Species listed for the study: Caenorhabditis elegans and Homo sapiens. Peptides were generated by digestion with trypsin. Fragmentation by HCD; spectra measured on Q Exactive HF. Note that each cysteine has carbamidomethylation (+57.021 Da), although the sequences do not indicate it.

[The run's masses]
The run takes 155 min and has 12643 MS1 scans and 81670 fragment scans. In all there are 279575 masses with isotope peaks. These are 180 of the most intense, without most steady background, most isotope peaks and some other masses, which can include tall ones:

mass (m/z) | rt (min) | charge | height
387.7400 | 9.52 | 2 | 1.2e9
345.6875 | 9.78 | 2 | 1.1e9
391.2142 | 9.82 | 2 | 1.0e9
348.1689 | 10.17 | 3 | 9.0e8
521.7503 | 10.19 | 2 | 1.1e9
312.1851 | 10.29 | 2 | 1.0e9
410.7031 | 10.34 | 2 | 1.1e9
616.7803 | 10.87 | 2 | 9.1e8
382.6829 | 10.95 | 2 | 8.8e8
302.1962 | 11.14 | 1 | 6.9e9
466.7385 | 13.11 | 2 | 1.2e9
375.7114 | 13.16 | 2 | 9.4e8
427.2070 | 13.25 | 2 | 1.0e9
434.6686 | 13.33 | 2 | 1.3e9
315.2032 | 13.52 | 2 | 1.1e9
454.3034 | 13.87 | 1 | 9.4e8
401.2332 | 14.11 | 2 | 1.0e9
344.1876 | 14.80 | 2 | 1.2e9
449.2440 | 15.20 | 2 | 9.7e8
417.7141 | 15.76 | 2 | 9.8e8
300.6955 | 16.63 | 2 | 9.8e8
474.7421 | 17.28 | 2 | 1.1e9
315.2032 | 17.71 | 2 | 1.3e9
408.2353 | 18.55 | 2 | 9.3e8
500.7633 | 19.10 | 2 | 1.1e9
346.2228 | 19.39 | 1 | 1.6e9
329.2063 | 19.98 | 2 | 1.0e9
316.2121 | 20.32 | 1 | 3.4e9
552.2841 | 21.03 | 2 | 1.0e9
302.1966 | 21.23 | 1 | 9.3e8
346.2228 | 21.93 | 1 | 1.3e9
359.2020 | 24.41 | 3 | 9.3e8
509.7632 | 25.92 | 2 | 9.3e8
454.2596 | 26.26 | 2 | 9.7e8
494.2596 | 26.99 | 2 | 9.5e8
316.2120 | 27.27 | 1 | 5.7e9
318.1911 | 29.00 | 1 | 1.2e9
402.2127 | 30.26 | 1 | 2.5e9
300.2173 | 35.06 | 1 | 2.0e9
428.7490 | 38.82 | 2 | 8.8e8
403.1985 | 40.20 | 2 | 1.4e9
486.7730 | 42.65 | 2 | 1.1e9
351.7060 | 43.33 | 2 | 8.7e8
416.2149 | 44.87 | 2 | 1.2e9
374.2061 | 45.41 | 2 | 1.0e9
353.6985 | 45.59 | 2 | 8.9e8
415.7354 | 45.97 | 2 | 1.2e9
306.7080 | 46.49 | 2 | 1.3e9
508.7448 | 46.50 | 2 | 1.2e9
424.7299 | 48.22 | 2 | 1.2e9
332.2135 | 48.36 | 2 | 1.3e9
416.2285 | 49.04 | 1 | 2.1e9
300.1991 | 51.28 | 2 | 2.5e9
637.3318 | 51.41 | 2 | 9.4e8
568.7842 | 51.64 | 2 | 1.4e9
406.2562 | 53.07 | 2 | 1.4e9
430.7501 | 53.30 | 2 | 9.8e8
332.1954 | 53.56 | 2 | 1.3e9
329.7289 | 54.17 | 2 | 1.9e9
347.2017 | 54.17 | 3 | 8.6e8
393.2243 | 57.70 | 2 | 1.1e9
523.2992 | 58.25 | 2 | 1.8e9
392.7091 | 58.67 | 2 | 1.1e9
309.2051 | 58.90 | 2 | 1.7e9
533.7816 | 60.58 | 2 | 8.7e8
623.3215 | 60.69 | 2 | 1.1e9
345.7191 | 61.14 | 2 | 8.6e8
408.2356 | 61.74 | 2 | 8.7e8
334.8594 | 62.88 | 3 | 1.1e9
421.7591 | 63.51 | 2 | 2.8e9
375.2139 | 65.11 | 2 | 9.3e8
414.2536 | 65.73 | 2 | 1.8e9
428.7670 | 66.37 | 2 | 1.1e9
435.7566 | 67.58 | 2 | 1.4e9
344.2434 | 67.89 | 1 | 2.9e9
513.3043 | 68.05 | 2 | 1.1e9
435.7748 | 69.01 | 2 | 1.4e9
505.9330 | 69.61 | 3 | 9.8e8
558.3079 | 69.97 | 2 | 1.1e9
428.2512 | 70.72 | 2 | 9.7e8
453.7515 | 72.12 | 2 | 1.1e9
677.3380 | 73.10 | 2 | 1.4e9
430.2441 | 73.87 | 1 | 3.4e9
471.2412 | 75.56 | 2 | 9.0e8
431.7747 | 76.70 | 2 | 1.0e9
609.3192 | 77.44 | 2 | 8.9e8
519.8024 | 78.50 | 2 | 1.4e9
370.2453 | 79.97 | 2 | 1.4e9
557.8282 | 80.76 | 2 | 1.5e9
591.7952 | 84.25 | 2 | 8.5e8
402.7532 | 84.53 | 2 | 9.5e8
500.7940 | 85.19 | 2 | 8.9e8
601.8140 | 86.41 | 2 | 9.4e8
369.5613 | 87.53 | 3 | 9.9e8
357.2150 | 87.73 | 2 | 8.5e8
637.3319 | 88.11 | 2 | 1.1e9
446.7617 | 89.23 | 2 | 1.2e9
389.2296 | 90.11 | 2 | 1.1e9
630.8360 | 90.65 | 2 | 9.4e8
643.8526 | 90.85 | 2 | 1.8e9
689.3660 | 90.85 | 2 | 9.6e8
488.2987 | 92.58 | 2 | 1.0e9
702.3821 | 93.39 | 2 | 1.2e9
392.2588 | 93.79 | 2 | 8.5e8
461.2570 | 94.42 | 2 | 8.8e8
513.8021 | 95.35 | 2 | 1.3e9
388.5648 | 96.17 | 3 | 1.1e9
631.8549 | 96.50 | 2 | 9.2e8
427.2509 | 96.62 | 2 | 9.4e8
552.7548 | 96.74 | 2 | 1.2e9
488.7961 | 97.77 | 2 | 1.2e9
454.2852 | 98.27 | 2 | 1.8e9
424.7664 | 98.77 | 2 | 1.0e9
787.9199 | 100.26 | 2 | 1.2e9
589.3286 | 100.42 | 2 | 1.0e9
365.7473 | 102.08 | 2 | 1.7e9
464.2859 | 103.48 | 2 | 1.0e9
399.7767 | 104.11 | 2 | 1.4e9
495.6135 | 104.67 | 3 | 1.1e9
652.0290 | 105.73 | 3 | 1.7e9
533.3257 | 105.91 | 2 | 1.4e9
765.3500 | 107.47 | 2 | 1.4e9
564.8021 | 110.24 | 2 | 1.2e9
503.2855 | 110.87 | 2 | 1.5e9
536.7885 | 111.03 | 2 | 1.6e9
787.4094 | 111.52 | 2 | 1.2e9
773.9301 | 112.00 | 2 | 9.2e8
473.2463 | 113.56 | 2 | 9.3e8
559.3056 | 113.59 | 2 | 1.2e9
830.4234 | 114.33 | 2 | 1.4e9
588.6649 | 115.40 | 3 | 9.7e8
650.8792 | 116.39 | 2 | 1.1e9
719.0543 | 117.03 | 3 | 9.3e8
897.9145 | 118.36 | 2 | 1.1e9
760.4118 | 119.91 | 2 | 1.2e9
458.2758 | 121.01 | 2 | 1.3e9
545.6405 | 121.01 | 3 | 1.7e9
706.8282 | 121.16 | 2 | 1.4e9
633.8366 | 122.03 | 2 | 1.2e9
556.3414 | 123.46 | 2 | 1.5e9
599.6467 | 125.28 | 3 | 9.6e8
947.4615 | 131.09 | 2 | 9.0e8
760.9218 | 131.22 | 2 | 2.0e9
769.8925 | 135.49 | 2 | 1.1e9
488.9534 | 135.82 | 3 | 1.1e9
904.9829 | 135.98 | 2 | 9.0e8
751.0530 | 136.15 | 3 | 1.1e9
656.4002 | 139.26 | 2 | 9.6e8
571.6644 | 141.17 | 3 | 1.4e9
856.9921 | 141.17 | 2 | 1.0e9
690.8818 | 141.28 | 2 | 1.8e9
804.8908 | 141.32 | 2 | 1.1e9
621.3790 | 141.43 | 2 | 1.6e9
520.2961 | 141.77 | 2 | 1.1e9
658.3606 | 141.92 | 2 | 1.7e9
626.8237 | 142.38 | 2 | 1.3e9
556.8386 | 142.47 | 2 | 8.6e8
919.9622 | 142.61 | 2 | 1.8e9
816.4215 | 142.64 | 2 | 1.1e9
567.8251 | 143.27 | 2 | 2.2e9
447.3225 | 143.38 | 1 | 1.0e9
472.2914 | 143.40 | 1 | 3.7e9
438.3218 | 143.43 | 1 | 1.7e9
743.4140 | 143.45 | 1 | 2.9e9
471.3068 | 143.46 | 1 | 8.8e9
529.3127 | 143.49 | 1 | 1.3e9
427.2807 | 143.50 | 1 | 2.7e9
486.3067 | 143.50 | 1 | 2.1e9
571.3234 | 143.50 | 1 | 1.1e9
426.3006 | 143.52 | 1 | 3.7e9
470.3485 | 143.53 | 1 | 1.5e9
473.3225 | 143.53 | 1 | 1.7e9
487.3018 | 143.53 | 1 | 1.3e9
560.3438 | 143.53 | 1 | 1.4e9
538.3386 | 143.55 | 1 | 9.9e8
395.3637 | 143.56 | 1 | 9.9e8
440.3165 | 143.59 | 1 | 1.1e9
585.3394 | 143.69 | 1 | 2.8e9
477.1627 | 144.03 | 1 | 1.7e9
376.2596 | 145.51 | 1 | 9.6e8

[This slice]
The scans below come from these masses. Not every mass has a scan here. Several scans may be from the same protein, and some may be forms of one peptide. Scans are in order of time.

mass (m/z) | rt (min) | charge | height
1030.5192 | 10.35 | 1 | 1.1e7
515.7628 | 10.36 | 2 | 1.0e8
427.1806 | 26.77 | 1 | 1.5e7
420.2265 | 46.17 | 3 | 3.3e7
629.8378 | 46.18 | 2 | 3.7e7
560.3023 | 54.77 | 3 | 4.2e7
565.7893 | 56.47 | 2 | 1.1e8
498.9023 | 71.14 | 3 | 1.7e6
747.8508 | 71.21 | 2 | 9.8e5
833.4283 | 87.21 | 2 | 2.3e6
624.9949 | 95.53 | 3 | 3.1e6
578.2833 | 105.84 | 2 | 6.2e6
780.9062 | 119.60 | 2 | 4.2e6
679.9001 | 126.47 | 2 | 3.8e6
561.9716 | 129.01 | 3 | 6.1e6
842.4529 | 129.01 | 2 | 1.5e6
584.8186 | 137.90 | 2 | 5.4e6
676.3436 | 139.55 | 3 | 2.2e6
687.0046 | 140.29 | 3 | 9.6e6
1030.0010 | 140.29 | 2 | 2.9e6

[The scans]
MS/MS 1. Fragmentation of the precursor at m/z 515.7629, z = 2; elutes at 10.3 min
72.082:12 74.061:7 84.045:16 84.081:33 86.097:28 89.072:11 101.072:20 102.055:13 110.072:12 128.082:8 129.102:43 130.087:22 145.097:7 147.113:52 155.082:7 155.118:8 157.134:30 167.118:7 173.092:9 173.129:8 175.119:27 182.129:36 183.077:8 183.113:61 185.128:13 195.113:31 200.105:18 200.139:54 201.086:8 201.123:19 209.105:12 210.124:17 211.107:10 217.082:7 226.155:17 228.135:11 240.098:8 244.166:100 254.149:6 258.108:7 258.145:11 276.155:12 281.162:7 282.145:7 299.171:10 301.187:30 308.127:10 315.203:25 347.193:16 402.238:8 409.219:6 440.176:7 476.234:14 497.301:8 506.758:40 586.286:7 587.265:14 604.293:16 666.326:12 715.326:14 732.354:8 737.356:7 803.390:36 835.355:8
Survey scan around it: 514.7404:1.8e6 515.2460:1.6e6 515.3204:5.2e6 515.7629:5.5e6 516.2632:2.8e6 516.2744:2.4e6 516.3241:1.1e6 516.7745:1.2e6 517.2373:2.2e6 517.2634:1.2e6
Peptide matches:
* QVAQQEAEK (very high, 99%)
Annotated peaks: 72.082 immonium V, 84.045 immonium E-H2O, 84.081 immonium K-NH3, 101.072 a1, 102.055 immonium E, 129.102 y1-H2O, 130.087 y1-NH3, 147.113 y1, 200.139 a2, 210.124 b2-H2O, 211.107 b2-NH3, 228.135 b2, 258.145 y2-H2O, 276.155 y2, 281.162 b3-H2O, 282.145 b3-NH3, 299.171 b3, 347.193 y3, 409.219 b4-H2O, 476.234 y4, 506.758 precursor-H2O(2+), 586.286 y5-H2O, 587.265 y5-NH3, 604.293 y5, 666.326 b6-H2O, 715.326 y6-NH3, 732.354 y6, 737.356 b7-H2O, 803.390 y7

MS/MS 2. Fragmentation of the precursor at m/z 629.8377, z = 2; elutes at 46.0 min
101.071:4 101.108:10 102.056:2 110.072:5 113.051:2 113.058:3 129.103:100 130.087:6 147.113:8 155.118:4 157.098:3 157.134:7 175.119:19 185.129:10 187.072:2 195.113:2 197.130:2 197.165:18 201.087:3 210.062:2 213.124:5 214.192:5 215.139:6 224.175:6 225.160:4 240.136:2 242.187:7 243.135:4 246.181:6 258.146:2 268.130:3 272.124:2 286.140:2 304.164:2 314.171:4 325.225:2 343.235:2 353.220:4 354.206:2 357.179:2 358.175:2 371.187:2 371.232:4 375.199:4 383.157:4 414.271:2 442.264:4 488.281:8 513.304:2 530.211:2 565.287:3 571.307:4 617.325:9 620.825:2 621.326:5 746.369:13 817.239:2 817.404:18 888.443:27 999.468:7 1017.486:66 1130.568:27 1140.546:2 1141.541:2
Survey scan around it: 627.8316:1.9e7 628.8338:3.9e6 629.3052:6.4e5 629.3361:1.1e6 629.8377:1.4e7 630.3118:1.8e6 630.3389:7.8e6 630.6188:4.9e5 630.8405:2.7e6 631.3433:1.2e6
Peptide matches:
* KIEAAEEIAER (very high, 99%)
Annotated peaks: 101.108 a1, 102.056 immonium E, 157.134 int. IA-CO, 175.119 y1, 185.129 int. IA, 201.087 int. EA, 214.192 a2, 215.139 int. IE-CO, 224.175 b2-H2O, 225.160 b2-NH3, 242.187 b2, 243.135 int. IE, 272.124 int. EAA, 304.164 y2, 314.171 int. IEA, 343.235 a3, 353.220 b3-H2O, 354.206 b3-NH3, 358.175 y3-NH3, 371.232 b3, 375.199 y3, 414.271 a4, 442.264 b4, 488.281 y4, 513.304 b5, 617.325 y5, 620.825 precursor-H2O(2+), 621.326 precursor-NH3(2+), 746.369 y6, 817.404 y7, 888.443 y8, 999.468 y9-H2O, 1017.486 y9, 1130.568 y10

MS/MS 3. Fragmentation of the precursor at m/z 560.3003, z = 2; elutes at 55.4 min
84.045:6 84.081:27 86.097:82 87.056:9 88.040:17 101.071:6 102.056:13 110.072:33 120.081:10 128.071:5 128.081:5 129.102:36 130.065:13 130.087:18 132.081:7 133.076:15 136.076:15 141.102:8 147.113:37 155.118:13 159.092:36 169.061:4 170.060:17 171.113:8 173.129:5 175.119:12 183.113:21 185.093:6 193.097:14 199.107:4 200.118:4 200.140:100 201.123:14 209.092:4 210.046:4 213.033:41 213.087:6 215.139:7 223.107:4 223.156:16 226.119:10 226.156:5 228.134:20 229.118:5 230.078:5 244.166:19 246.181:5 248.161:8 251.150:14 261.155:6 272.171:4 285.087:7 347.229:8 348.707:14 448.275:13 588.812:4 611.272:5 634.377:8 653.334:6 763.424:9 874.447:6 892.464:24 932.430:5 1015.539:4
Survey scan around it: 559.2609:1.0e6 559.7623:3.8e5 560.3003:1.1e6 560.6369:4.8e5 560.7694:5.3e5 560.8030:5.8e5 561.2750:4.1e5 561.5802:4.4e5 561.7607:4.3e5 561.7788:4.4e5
Peptide matches:
* NIEESVTTVK (very high, 99%)
Annotated peaks: 84.045 immonium E-H2O, 84.081 immonium K-NH3, 86.097 immonium L/I, 87.056 a1, 102.056 immonium E, 129.102 y1-H2O, 130.087 y1-NH3, 147.113 y1, 200.140 a2, 228.134 b2, 246.181 y2, 347.229 y3, 448.275 y4, 634.377 y6, 763.424 y7, 874.447 y8-H2O, 892.464 y8

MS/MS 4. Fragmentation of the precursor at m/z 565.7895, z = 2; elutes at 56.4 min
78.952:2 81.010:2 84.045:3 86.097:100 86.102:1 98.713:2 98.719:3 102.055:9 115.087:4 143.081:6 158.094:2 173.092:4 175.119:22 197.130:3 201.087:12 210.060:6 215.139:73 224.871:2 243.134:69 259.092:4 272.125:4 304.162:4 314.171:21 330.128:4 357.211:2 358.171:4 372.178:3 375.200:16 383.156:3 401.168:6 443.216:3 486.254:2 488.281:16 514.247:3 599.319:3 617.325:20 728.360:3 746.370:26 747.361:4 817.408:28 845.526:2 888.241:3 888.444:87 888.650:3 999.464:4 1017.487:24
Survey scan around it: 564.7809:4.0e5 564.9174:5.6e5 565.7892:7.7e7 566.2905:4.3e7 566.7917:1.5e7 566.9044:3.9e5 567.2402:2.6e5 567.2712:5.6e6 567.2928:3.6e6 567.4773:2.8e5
Compared with scan 2, this peptide measures about 128.10 Da lighter. The peaks in common include that scan's y2, y3, y4, y5, y6, y7, y8 and y9. Moved by the same mass: scan 2's b3 to 243.134 (b2 here), b4 to 314.171 (b3 here).
Peptide matches:
* IEAAEEIAER (very high, 99%)
Annotated peaks: 84.045 immonium E-H2O, 86.097 immonium L/I, 102.055 immonium E, 115.087 int. AA-CO, 143.081 int. AA, 158.094 y1-NH3, 173.092 int. EA-CO, 175.119 y1, 201.087 int. EA, 215.139 a2, 243.134 b2, 259.092 int. EE, 272.125 int. EAA, 304.162 y2, 314.171 b3, 330.128 int. AEE, 358.171 y3-NH3, 372.178 int. EEI, 375.200 y3, 401.168 int. EAAE, 443.216 int. AEEI, 486.254 a5, 488.281 y4, 514.247 b5, 599.319 y5-H2O, 617.325 y5, 728.360 y6-H2O, 746.370 y6, 817.408 y7, 888.444 y8, 1017.487 y9

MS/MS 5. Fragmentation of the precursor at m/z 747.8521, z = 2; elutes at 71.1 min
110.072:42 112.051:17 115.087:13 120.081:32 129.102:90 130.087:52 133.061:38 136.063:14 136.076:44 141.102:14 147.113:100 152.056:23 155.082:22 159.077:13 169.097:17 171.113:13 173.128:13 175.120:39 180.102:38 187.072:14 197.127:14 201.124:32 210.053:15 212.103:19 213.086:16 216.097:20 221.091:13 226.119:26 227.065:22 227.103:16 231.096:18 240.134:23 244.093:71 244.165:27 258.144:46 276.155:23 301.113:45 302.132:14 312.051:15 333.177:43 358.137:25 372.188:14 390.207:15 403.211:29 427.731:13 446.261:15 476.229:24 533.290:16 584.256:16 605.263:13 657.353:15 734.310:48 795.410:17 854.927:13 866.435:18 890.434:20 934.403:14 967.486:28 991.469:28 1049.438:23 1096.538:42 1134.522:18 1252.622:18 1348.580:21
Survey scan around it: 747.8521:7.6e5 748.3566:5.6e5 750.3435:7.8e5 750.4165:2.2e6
Peptide matches:
* GRFDEEPMSLGEK (very high, 99%)
Annotated peaks: 120.081 immonium F, 129.102 y1-H2O, 130.087 y1-NH3, 147.113 y1, 258.144 y2-H2O, 276.155 y2, 333.177 y3, 372.188 y7-H2O(2+), 446.261 y4, 476.229 b4, 533.290 y5, 605.263 b5, 734.310 b6, 890.434 y8, 1049.438 b9, 1348.580 b12

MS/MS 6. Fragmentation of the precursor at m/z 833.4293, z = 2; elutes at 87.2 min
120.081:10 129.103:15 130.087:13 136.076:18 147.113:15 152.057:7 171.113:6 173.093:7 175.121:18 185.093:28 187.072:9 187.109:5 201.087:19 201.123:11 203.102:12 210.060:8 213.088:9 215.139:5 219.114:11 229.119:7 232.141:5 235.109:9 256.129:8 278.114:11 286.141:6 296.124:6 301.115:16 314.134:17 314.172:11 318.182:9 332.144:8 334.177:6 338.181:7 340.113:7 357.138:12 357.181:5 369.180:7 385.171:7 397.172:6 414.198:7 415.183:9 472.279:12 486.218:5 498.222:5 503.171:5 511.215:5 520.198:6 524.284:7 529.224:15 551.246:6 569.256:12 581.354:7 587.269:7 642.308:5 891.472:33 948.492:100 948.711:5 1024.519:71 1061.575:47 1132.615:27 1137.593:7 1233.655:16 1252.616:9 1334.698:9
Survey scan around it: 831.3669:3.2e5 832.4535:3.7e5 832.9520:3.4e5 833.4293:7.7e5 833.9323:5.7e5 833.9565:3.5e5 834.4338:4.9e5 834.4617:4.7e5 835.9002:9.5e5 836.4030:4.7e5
Peptide matches:
* TTETTALGGPGGVSVYR (very high, 99%)
Annotated peaks: 136.076 immonium Y, 171.113 int. LG, 173.093 int. TA, 175.121 y1, 185.093 b2-H2O, 187.109 int. VS, 203.102 b2, 314.134 b3-H2O, 332.144 b3, 338.181 y2, 415.183 b4-H2O, 524.284 y4, 587.269 b6-H2O, 891.472 y9, 948.492 y10, 1061.575 y11, 1132.615 y12, 1233.655 y13, 1334.698 y14

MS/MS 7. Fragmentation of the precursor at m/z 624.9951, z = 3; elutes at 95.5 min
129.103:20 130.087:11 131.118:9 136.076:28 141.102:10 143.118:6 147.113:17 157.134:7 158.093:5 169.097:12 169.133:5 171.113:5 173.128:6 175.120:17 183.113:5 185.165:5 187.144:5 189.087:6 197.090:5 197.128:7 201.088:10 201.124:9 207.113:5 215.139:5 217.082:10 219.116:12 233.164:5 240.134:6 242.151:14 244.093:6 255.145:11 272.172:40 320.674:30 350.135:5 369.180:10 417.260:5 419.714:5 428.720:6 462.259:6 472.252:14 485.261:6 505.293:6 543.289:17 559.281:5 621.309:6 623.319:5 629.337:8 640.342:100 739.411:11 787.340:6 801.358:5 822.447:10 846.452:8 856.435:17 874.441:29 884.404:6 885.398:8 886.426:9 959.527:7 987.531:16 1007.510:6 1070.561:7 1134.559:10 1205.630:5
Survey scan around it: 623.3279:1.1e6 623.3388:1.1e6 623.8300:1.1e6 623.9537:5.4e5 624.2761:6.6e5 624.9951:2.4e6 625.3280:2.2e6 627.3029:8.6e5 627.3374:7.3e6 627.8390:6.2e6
Peptide matches:
* FIRPDGSTIM(ox)VPAAEPR (very high, 99%)
Annotated peaks: 141.102 int. PA-CO, 158.093 y1-NH3, 169.097 int. PA, 169.133 int. VP-CO, 175.120 y1, 187.144 int. TI-CO, 189.087 int. ST, 197.128 int. VP, 201.088 int. AE, 215.139 int. TI, 233.164 a2, 240.134 int. PAA, 255.145 y2-NH3, 272.172 y2, 320.674 y6(2+), 369.180 int. PAAE, 417.260 b3, 428.720 b8-H2O(2+), 472.252 y4, 485.261 b9-H2O(2+), 543.289 y5, 623.319 y6-NH3, 629.337 b5, 640.342 y6, 739.411 y7, 822.447 y8-CH4SO, 846.452 a8, 856.435 b8-H2O, 874.441 b8, 959.527 a9, 987.531 b9, 1070.561 b10-CH4SO, 1134.559 b10

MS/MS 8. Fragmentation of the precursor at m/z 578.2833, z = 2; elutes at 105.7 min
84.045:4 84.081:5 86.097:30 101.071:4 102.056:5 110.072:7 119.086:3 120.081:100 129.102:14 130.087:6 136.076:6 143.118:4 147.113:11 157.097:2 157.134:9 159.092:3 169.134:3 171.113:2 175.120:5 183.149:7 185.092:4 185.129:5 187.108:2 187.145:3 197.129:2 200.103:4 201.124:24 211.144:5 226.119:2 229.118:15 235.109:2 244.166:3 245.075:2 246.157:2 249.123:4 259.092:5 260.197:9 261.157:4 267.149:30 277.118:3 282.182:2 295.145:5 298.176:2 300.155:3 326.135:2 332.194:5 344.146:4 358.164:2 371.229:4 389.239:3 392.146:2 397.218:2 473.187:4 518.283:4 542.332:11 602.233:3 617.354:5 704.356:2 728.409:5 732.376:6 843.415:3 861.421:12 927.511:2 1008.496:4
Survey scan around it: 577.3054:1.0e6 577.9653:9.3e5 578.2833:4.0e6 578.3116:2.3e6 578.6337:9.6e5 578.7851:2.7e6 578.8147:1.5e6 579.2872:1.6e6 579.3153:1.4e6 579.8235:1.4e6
Peptide matches:
* FFEDVEELK (very high, 99%)
Annotated peaks: 84.045 immonium E-H2O, 84.081 immonium K-NH3, 86.097 immonium L/I, 102.056 immonium E, 120.081 immonium F, 129.102 y1-H2O, 130.087 y1-NH3, 147.113 y1, 201.124 int. VE-CO, 229.118 int. VE, 245.075 int. ED, 249.123 int. FE-CO, 259.092 int. EE, 260.197 y2, 267.149 a2, 277.118 int. FE, 295.145 b2, 326.135 int. EDV-H2O, 344.146 int. EDV, 358.164 int. VEE, 371.229 y3-H2O, 389.239 y3, 392.146 int. FED, 473.187 int. EDVE, 518.283 y4, 617.354 y5, 732.376 y6, 843.415 y7-H2O, 861.421 y7, 1008.496 y8

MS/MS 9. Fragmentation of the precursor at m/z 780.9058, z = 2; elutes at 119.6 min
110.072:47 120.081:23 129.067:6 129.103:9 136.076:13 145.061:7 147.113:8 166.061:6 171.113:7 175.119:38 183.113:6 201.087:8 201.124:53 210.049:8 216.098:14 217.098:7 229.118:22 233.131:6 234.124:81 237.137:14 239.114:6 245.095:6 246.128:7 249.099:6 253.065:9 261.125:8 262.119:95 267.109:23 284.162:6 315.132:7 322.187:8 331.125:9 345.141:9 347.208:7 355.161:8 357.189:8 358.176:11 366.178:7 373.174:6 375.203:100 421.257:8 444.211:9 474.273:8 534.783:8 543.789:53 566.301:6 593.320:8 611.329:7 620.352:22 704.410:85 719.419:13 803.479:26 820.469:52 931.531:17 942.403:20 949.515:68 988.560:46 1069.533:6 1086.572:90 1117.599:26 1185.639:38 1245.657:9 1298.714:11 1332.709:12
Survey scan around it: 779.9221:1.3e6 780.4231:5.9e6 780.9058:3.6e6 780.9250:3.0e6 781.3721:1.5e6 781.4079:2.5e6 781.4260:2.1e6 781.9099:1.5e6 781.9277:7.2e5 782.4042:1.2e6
Peptide matches:
* DISGAEGQVPSVVFR (very high, 99%)
Annotated peaks: 120.081 immonium F, 175.119 y1, 201.124 a2, 216.098 int. SGA, 229.118 b2, 284.162 int. VPS, 315.132 int. EGQ, 322.187 y2, 345.141 int. SGAE, 355.161 b4-H2O, 373.174 b4, 421.257 y3, 444.211 b5, 704.410 y6, 803.479 y7, 931.531 y8, 988.560 y9, 1117.599 y10, 1245.657 y12, 1332.709 y13
Another precursor seems to contribute: NFLVHETVGFAGIR/2 at m/z 780.42, with 262.119 b2, 375.203 b3, 474.273 b4, 611.329 b5, 620.352 y6, 719.419 y7, 820.469 y8, 949.515 y9, 1086.572 y10, 1185.639 y11

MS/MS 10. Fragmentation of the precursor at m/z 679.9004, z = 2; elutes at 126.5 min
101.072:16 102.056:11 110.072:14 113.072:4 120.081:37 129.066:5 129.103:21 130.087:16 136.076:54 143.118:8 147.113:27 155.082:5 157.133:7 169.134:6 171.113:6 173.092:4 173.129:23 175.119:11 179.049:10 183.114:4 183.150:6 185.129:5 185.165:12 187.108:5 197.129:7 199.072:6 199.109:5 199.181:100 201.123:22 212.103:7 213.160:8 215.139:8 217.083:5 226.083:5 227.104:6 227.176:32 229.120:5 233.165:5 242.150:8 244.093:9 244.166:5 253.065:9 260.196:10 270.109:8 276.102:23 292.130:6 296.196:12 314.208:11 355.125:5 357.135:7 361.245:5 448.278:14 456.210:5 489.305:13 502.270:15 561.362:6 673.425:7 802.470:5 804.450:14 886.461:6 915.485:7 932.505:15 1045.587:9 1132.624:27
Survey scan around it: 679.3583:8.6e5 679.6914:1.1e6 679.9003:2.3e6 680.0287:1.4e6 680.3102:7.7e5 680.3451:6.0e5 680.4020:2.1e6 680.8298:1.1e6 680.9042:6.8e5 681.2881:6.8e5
Peptide matches:
* LISLQDQLSTLK (very high, 99%)
Annotated peaks: 101.072 immonium Q, 129.103 y1-H2O, 130.087 y1-NH3, 147.113 y1, 199.181 a2, 227.176 b2, 260.196 y2, 296.196 b3-H2O, 314.208 b3, 361.245 y3, 448.278 y4, 561.362 y5, 804.450 y7, 915.485 y8-NH3, 932.505 y8, 1045.587 y9, 1132.624 y10

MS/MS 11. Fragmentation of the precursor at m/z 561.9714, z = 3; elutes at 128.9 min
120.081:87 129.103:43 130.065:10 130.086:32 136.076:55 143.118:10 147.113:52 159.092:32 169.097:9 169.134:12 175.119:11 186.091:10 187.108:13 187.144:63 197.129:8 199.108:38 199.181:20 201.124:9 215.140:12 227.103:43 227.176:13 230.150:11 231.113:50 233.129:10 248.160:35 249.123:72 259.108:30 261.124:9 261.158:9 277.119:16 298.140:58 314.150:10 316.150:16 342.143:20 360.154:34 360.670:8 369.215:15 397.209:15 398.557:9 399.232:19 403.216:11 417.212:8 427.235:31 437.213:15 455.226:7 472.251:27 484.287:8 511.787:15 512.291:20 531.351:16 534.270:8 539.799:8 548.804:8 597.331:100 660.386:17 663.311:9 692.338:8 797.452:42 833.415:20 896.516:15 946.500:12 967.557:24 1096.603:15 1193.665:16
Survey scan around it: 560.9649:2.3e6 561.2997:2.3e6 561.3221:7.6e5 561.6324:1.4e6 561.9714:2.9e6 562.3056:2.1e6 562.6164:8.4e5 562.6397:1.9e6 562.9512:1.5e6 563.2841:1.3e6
Peptide matches:
* EFTIPEAVHEGLLTK (very high, 99%)
Annotated peaks: 120.081 immonium F, 129.103 y1-H2O, 130.086 y1-NH3, 147.113 y1, 187.144 int. TI-CO, 197.129 int. TI-H2O, 199.108 int. PE-CO, 199.181 int. LL-CO, 215.140 int. TI, 227.103 int. PE, 227.176 int. LL, 230.150 y2-H2O, 248.160 y2, 249.123 a2, 259.108 b2-H2O, 277.119 b2, 298.140 int. PEA, 360.154 b3-H2O, 397.209 int. PEAV, 399.232 y7(2+), 437.213 int. EAVH, 484.287 y9(2+), 531.351 y5, 534.270 int. PEAVH, 539.799 y10-H2O(2+), 548.804 y10(2+), 597.331 y11(2+), 660.386 y6, 663.311 int. PEAVHE, 797.452 y7, 896.516 y8, 967.557 y9, 1096.603 y10, 1193.665 y11

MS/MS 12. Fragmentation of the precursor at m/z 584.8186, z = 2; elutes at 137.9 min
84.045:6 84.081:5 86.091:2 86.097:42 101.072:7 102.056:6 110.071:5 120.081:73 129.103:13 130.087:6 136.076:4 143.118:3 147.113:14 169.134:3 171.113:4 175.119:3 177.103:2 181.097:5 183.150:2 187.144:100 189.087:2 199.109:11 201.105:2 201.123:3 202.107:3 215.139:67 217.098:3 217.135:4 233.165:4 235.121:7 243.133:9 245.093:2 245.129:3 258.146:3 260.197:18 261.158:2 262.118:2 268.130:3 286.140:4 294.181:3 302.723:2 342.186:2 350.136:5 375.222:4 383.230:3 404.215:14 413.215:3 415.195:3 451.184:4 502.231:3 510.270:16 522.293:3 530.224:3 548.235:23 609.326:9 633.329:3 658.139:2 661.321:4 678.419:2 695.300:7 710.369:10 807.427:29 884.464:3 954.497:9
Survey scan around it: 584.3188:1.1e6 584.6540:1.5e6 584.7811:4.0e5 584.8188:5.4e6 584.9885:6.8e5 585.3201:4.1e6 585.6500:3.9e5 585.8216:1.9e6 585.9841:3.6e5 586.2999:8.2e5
Peptide matches:
* TLFPTSFDIK (very high, 99%)
Annotated peaks: 84.081 immonium K-NH3, 86.097 immonium L/I, 120.081 immonium F, 129.103 y1-H2O, 130.087 y1-NH3, 147.113 y1, 171.113 int. PT-CO, 181.097 int. PT-H2O, 187.144 a2, 189.087 int. TS, 199.109 int. PT, 215.139 b2, 217.135 int. FP-CO, 233.165 int. LF-CO, 245.129 int. FP, 260.197 y2, 261.158 int. LF, 268.130 int. PTS-H2O, 286.140 int. PTS, 350.136 int. SFD, 375.222 y3, 404.215 y7(2+), 451.184 int. TSFD, 522.293 y4, 548.235 int. PTSFD, 609.326 y5, 661.321 int. PTSFDI, 710.369 y6, 807.427 y7, 954.497 y8

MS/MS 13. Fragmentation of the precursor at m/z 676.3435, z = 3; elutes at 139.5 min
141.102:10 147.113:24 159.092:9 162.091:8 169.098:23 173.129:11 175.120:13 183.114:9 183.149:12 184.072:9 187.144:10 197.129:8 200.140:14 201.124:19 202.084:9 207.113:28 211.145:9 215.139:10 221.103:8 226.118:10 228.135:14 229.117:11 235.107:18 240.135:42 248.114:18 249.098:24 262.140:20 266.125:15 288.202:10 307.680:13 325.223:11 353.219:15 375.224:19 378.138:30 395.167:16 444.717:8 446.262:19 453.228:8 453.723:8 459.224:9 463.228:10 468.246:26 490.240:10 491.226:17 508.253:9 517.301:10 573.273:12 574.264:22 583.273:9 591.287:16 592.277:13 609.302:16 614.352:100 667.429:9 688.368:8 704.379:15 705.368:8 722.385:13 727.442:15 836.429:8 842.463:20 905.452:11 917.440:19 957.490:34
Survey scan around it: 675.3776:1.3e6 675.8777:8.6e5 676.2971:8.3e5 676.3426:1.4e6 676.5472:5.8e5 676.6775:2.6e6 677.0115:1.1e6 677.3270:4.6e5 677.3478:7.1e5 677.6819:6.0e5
Peptide matches:
* QHEITLNSFDDLPAALDK (very high, 99%)
Annotated peaks: 141.102 int. PA-CO, 147.113 y1, 169.098 int. PA, 183.149 int. LP-CO, 184.072 int. NS-H2O, 187.144 int. IT-CO, 197.129 int. IT-H2O, 200.140 int. LN-CO, 201.124 int. DL-CO, 202.084 int. NS, 207.113 int. SF-CO, 211.145 int. LP, 215.139 int. IT, 228.135 int. LN, 229.117 int. DL, 235.107 int. SF, 240.135 int. PAA, 248.114 b2-H2O, 249.098 b2-NH3, 262.140 y2, 266.125 b2, 307.680 y6(2+), 353.219 int. LPAA, 375.224 y3, 378.138 b3-NH3, 395.167 b3, 446.262 y4, 453.228 b8-H2O(2+), 453.723 b8-NH3(2+), 468.246 int. PAALD, 490.240 b4-H2O, 491.226 b4-NH3, 508.253 b4, 517.301 y5, 591.287 b5-H2O, 592.277 b5-NH3, 609.302 b5, 614.352 y6, 704.379 b6-H2O, 722.385 b6, 727.442 y7, 836.429 b7, 842.463 y8, 905.452 b8-H2O, 957.490 y9

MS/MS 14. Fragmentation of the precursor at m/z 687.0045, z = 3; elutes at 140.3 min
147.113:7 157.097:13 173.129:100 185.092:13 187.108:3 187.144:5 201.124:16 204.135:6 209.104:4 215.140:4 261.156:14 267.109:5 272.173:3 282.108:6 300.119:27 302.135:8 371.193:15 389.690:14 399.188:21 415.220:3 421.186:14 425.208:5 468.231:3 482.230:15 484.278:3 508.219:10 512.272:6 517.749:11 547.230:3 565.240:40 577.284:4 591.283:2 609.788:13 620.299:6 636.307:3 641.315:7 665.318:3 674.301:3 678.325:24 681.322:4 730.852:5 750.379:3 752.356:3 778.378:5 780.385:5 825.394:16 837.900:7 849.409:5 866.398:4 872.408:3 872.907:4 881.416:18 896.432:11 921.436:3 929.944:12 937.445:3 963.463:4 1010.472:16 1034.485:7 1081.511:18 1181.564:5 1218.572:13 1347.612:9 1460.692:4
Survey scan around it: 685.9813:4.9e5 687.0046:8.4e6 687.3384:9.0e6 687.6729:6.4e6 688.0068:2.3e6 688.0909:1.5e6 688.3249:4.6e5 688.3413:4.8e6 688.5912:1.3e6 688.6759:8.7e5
Peptide matches:
* SIPSDVIEHANAFLGSCGGK (very high, 99%)
Annotated peaks: 147.113 y1, 157.097 int. PS-CO, 173.129 a2, 185.092 int. PS, 187.108 y2-NH3, 201.124 b2, 204.135 y2, 209.104 int. HA, 261.156 y3, 267.109 int. EH, 282.108 int. PSD-H2O, 300.119 int. PSD, 302.135 int. SDV, 399.188 int. PSDV, 415.220 int. SDVI, 421.186 y4, 482.230 b5-H2O, 508.219 y5, 512.272 int. PSDVI, 547.230 y6-H2O, 565.240 y6, 609.788 y12(2+), 620.299 y18(3+), 641.315 int. PSDVIE, 678.325 y7, 681.322 precursor-NH3(3+), 730.852 y14(2+), 780.385 y15(2+), 825.394 y8, 837.900 y16(2+), 872.408 y17-H2O(2+), 872.907 y17-NH3(2+), 881.416 y17(2+), 896.432 y9, 921.436 y18-NH3(2+), 929.944 y18(2+), 1010.472 y10, 1081.511 y11, 1218.572 y12, 1347.612 y13, 1460.692 y14

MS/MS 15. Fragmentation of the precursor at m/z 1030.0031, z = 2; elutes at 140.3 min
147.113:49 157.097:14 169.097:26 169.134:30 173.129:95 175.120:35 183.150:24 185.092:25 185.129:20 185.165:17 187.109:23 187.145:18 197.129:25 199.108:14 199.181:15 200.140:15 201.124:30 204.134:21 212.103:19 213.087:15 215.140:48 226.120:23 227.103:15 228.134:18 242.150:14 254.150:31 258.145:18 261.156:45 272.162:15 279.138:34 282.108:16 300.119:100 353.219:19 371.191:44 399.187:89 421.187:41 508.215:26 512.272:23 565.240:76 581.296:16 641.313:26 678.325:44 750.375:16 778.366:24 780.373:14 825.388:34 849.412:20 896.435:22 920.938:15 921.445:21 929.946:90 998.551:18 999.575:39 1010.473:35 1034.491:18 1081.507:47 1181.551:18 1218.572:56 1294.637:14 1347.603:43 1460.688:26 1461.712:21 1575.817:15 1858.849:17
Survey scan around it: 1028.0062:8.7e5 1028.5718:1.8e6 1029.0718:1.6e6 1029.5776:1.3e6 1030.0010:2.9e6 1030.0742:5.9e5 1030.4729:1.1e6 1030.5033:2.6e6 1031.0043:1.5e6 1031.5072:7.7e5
The same neutral mass as scan 14, at another charge and at about the same time. The peaks in common include scan 14's y9, y10, y11, y12, y13, y14, y15(2+) and y18(2+).
Peptide matches:
* SIPSDVIEHANAFLGSCGGK (very high, 99%)
Annotated peaks: 147.113 y1, 157.097 int. PS-CO, 173.129 a2, 185.092 int. PS, 187.109 y2-NH3, 201.124 b2, 204.134 y2, 258.145 int. LGS, 261.156 y3, 282.108 int. PSD-H2O, 300.119 int. PSD, 399.187 int. PSDV, 421.187 y4, 508.215 y5, 512.272 int. PSDVI, 565.240 y6, 581.296 b6-H2O, 641.313 int. PSDVIE, 678.325 y7, 780.373 y15(2+), 825.388 y8, 896.435 y9, 920.938 y18-H2O(2+), 921.445 y18-H2O(2+) iso1, 929.946 y18(2+), 1010.473 y10, 1081.507 y11, 1218.572 y12, 1347.603 y13, 1460.688 y14, 1858.849 y18

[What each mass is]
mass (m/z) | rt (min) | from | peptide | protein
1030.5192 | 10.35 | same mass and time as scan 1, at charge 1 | QVAQQEAEK | phb-1
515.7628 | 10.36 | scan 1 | QVAQQEAEK | phb-1
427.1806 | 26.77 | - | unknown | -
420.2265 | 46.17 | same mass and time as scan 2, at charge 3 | KIEAAEEIAER | phb-1
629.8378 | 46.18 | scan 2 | KIEAAEEIAER | phb-1
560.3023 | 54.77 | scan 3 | NIEESVTTVK | VAB-10A protein (G5EEC3)
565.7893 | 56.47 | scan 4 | IEAAEEIAER | phb-1
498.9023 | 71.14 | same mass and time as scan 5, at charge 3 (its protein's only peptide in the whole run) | GRFDEEPMSLGEK | egg-2 (rests on one peptide)
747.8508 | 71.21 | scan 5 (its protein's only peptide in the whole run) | GRFDEEPMSLGEK | egg-2 (rests on one peptide)
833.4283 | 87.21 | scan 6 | TTETTALGGPGGVSVYR | VAB-10A protein (G5EEC3)
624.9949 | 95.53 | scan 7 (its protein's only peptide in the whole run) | FIRPDGSTIM(ox)VPAAEPR | mrpl-55 (rests on one peptide)
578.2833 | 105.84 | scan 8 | FFEDVEELK | VAB-10A protein (G5EEC3)
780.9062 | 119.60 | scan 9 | DISGAEGQVPSVVFR | VAB-10A protein (G5EEC3)
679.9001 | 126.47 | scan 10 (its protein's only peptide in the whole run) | LISLQDQLSTLK | klp-16 (rests on one peptide)
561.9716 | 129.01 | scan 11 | EFTIPEAVHEGLLTK | VAB-10A protein (G5EEC3)
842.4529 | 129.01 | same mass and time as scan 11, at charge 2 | EFTIPEAVHEGLLTK | VAB-10A protein (G5EEC3)
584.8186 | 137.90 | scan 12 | TLFPTSFDIK | ccf-1
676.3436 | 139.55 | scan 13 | QHEITLNSFDDLPAALDK | VAB-10A protein (G5EEC3)
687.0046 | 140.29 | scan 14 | SIPSDVIEHANAFLGSCGGK | C32F10.8
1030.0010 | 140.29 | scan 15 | SIPSDVIEHANAFLGSCGGK | C32F10.8

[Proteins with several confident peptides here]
- Scans 1, 2 and 4: 3 peptides of Mitochondrial prohibitin complex protein 1 (phb-1, Q9BKU4). These scans cover residues 190-198 and 243-253 of its 275 residues.
- Scans 3, 6, 8, 9, 11 and 13: 6 peptides of VAB-10A protein (G5EEC3). These scans cover residues 470-478, 856-870, 1104-1121, 1898-1912, 2156-2165 and 2169-2185 of its 3436 residues.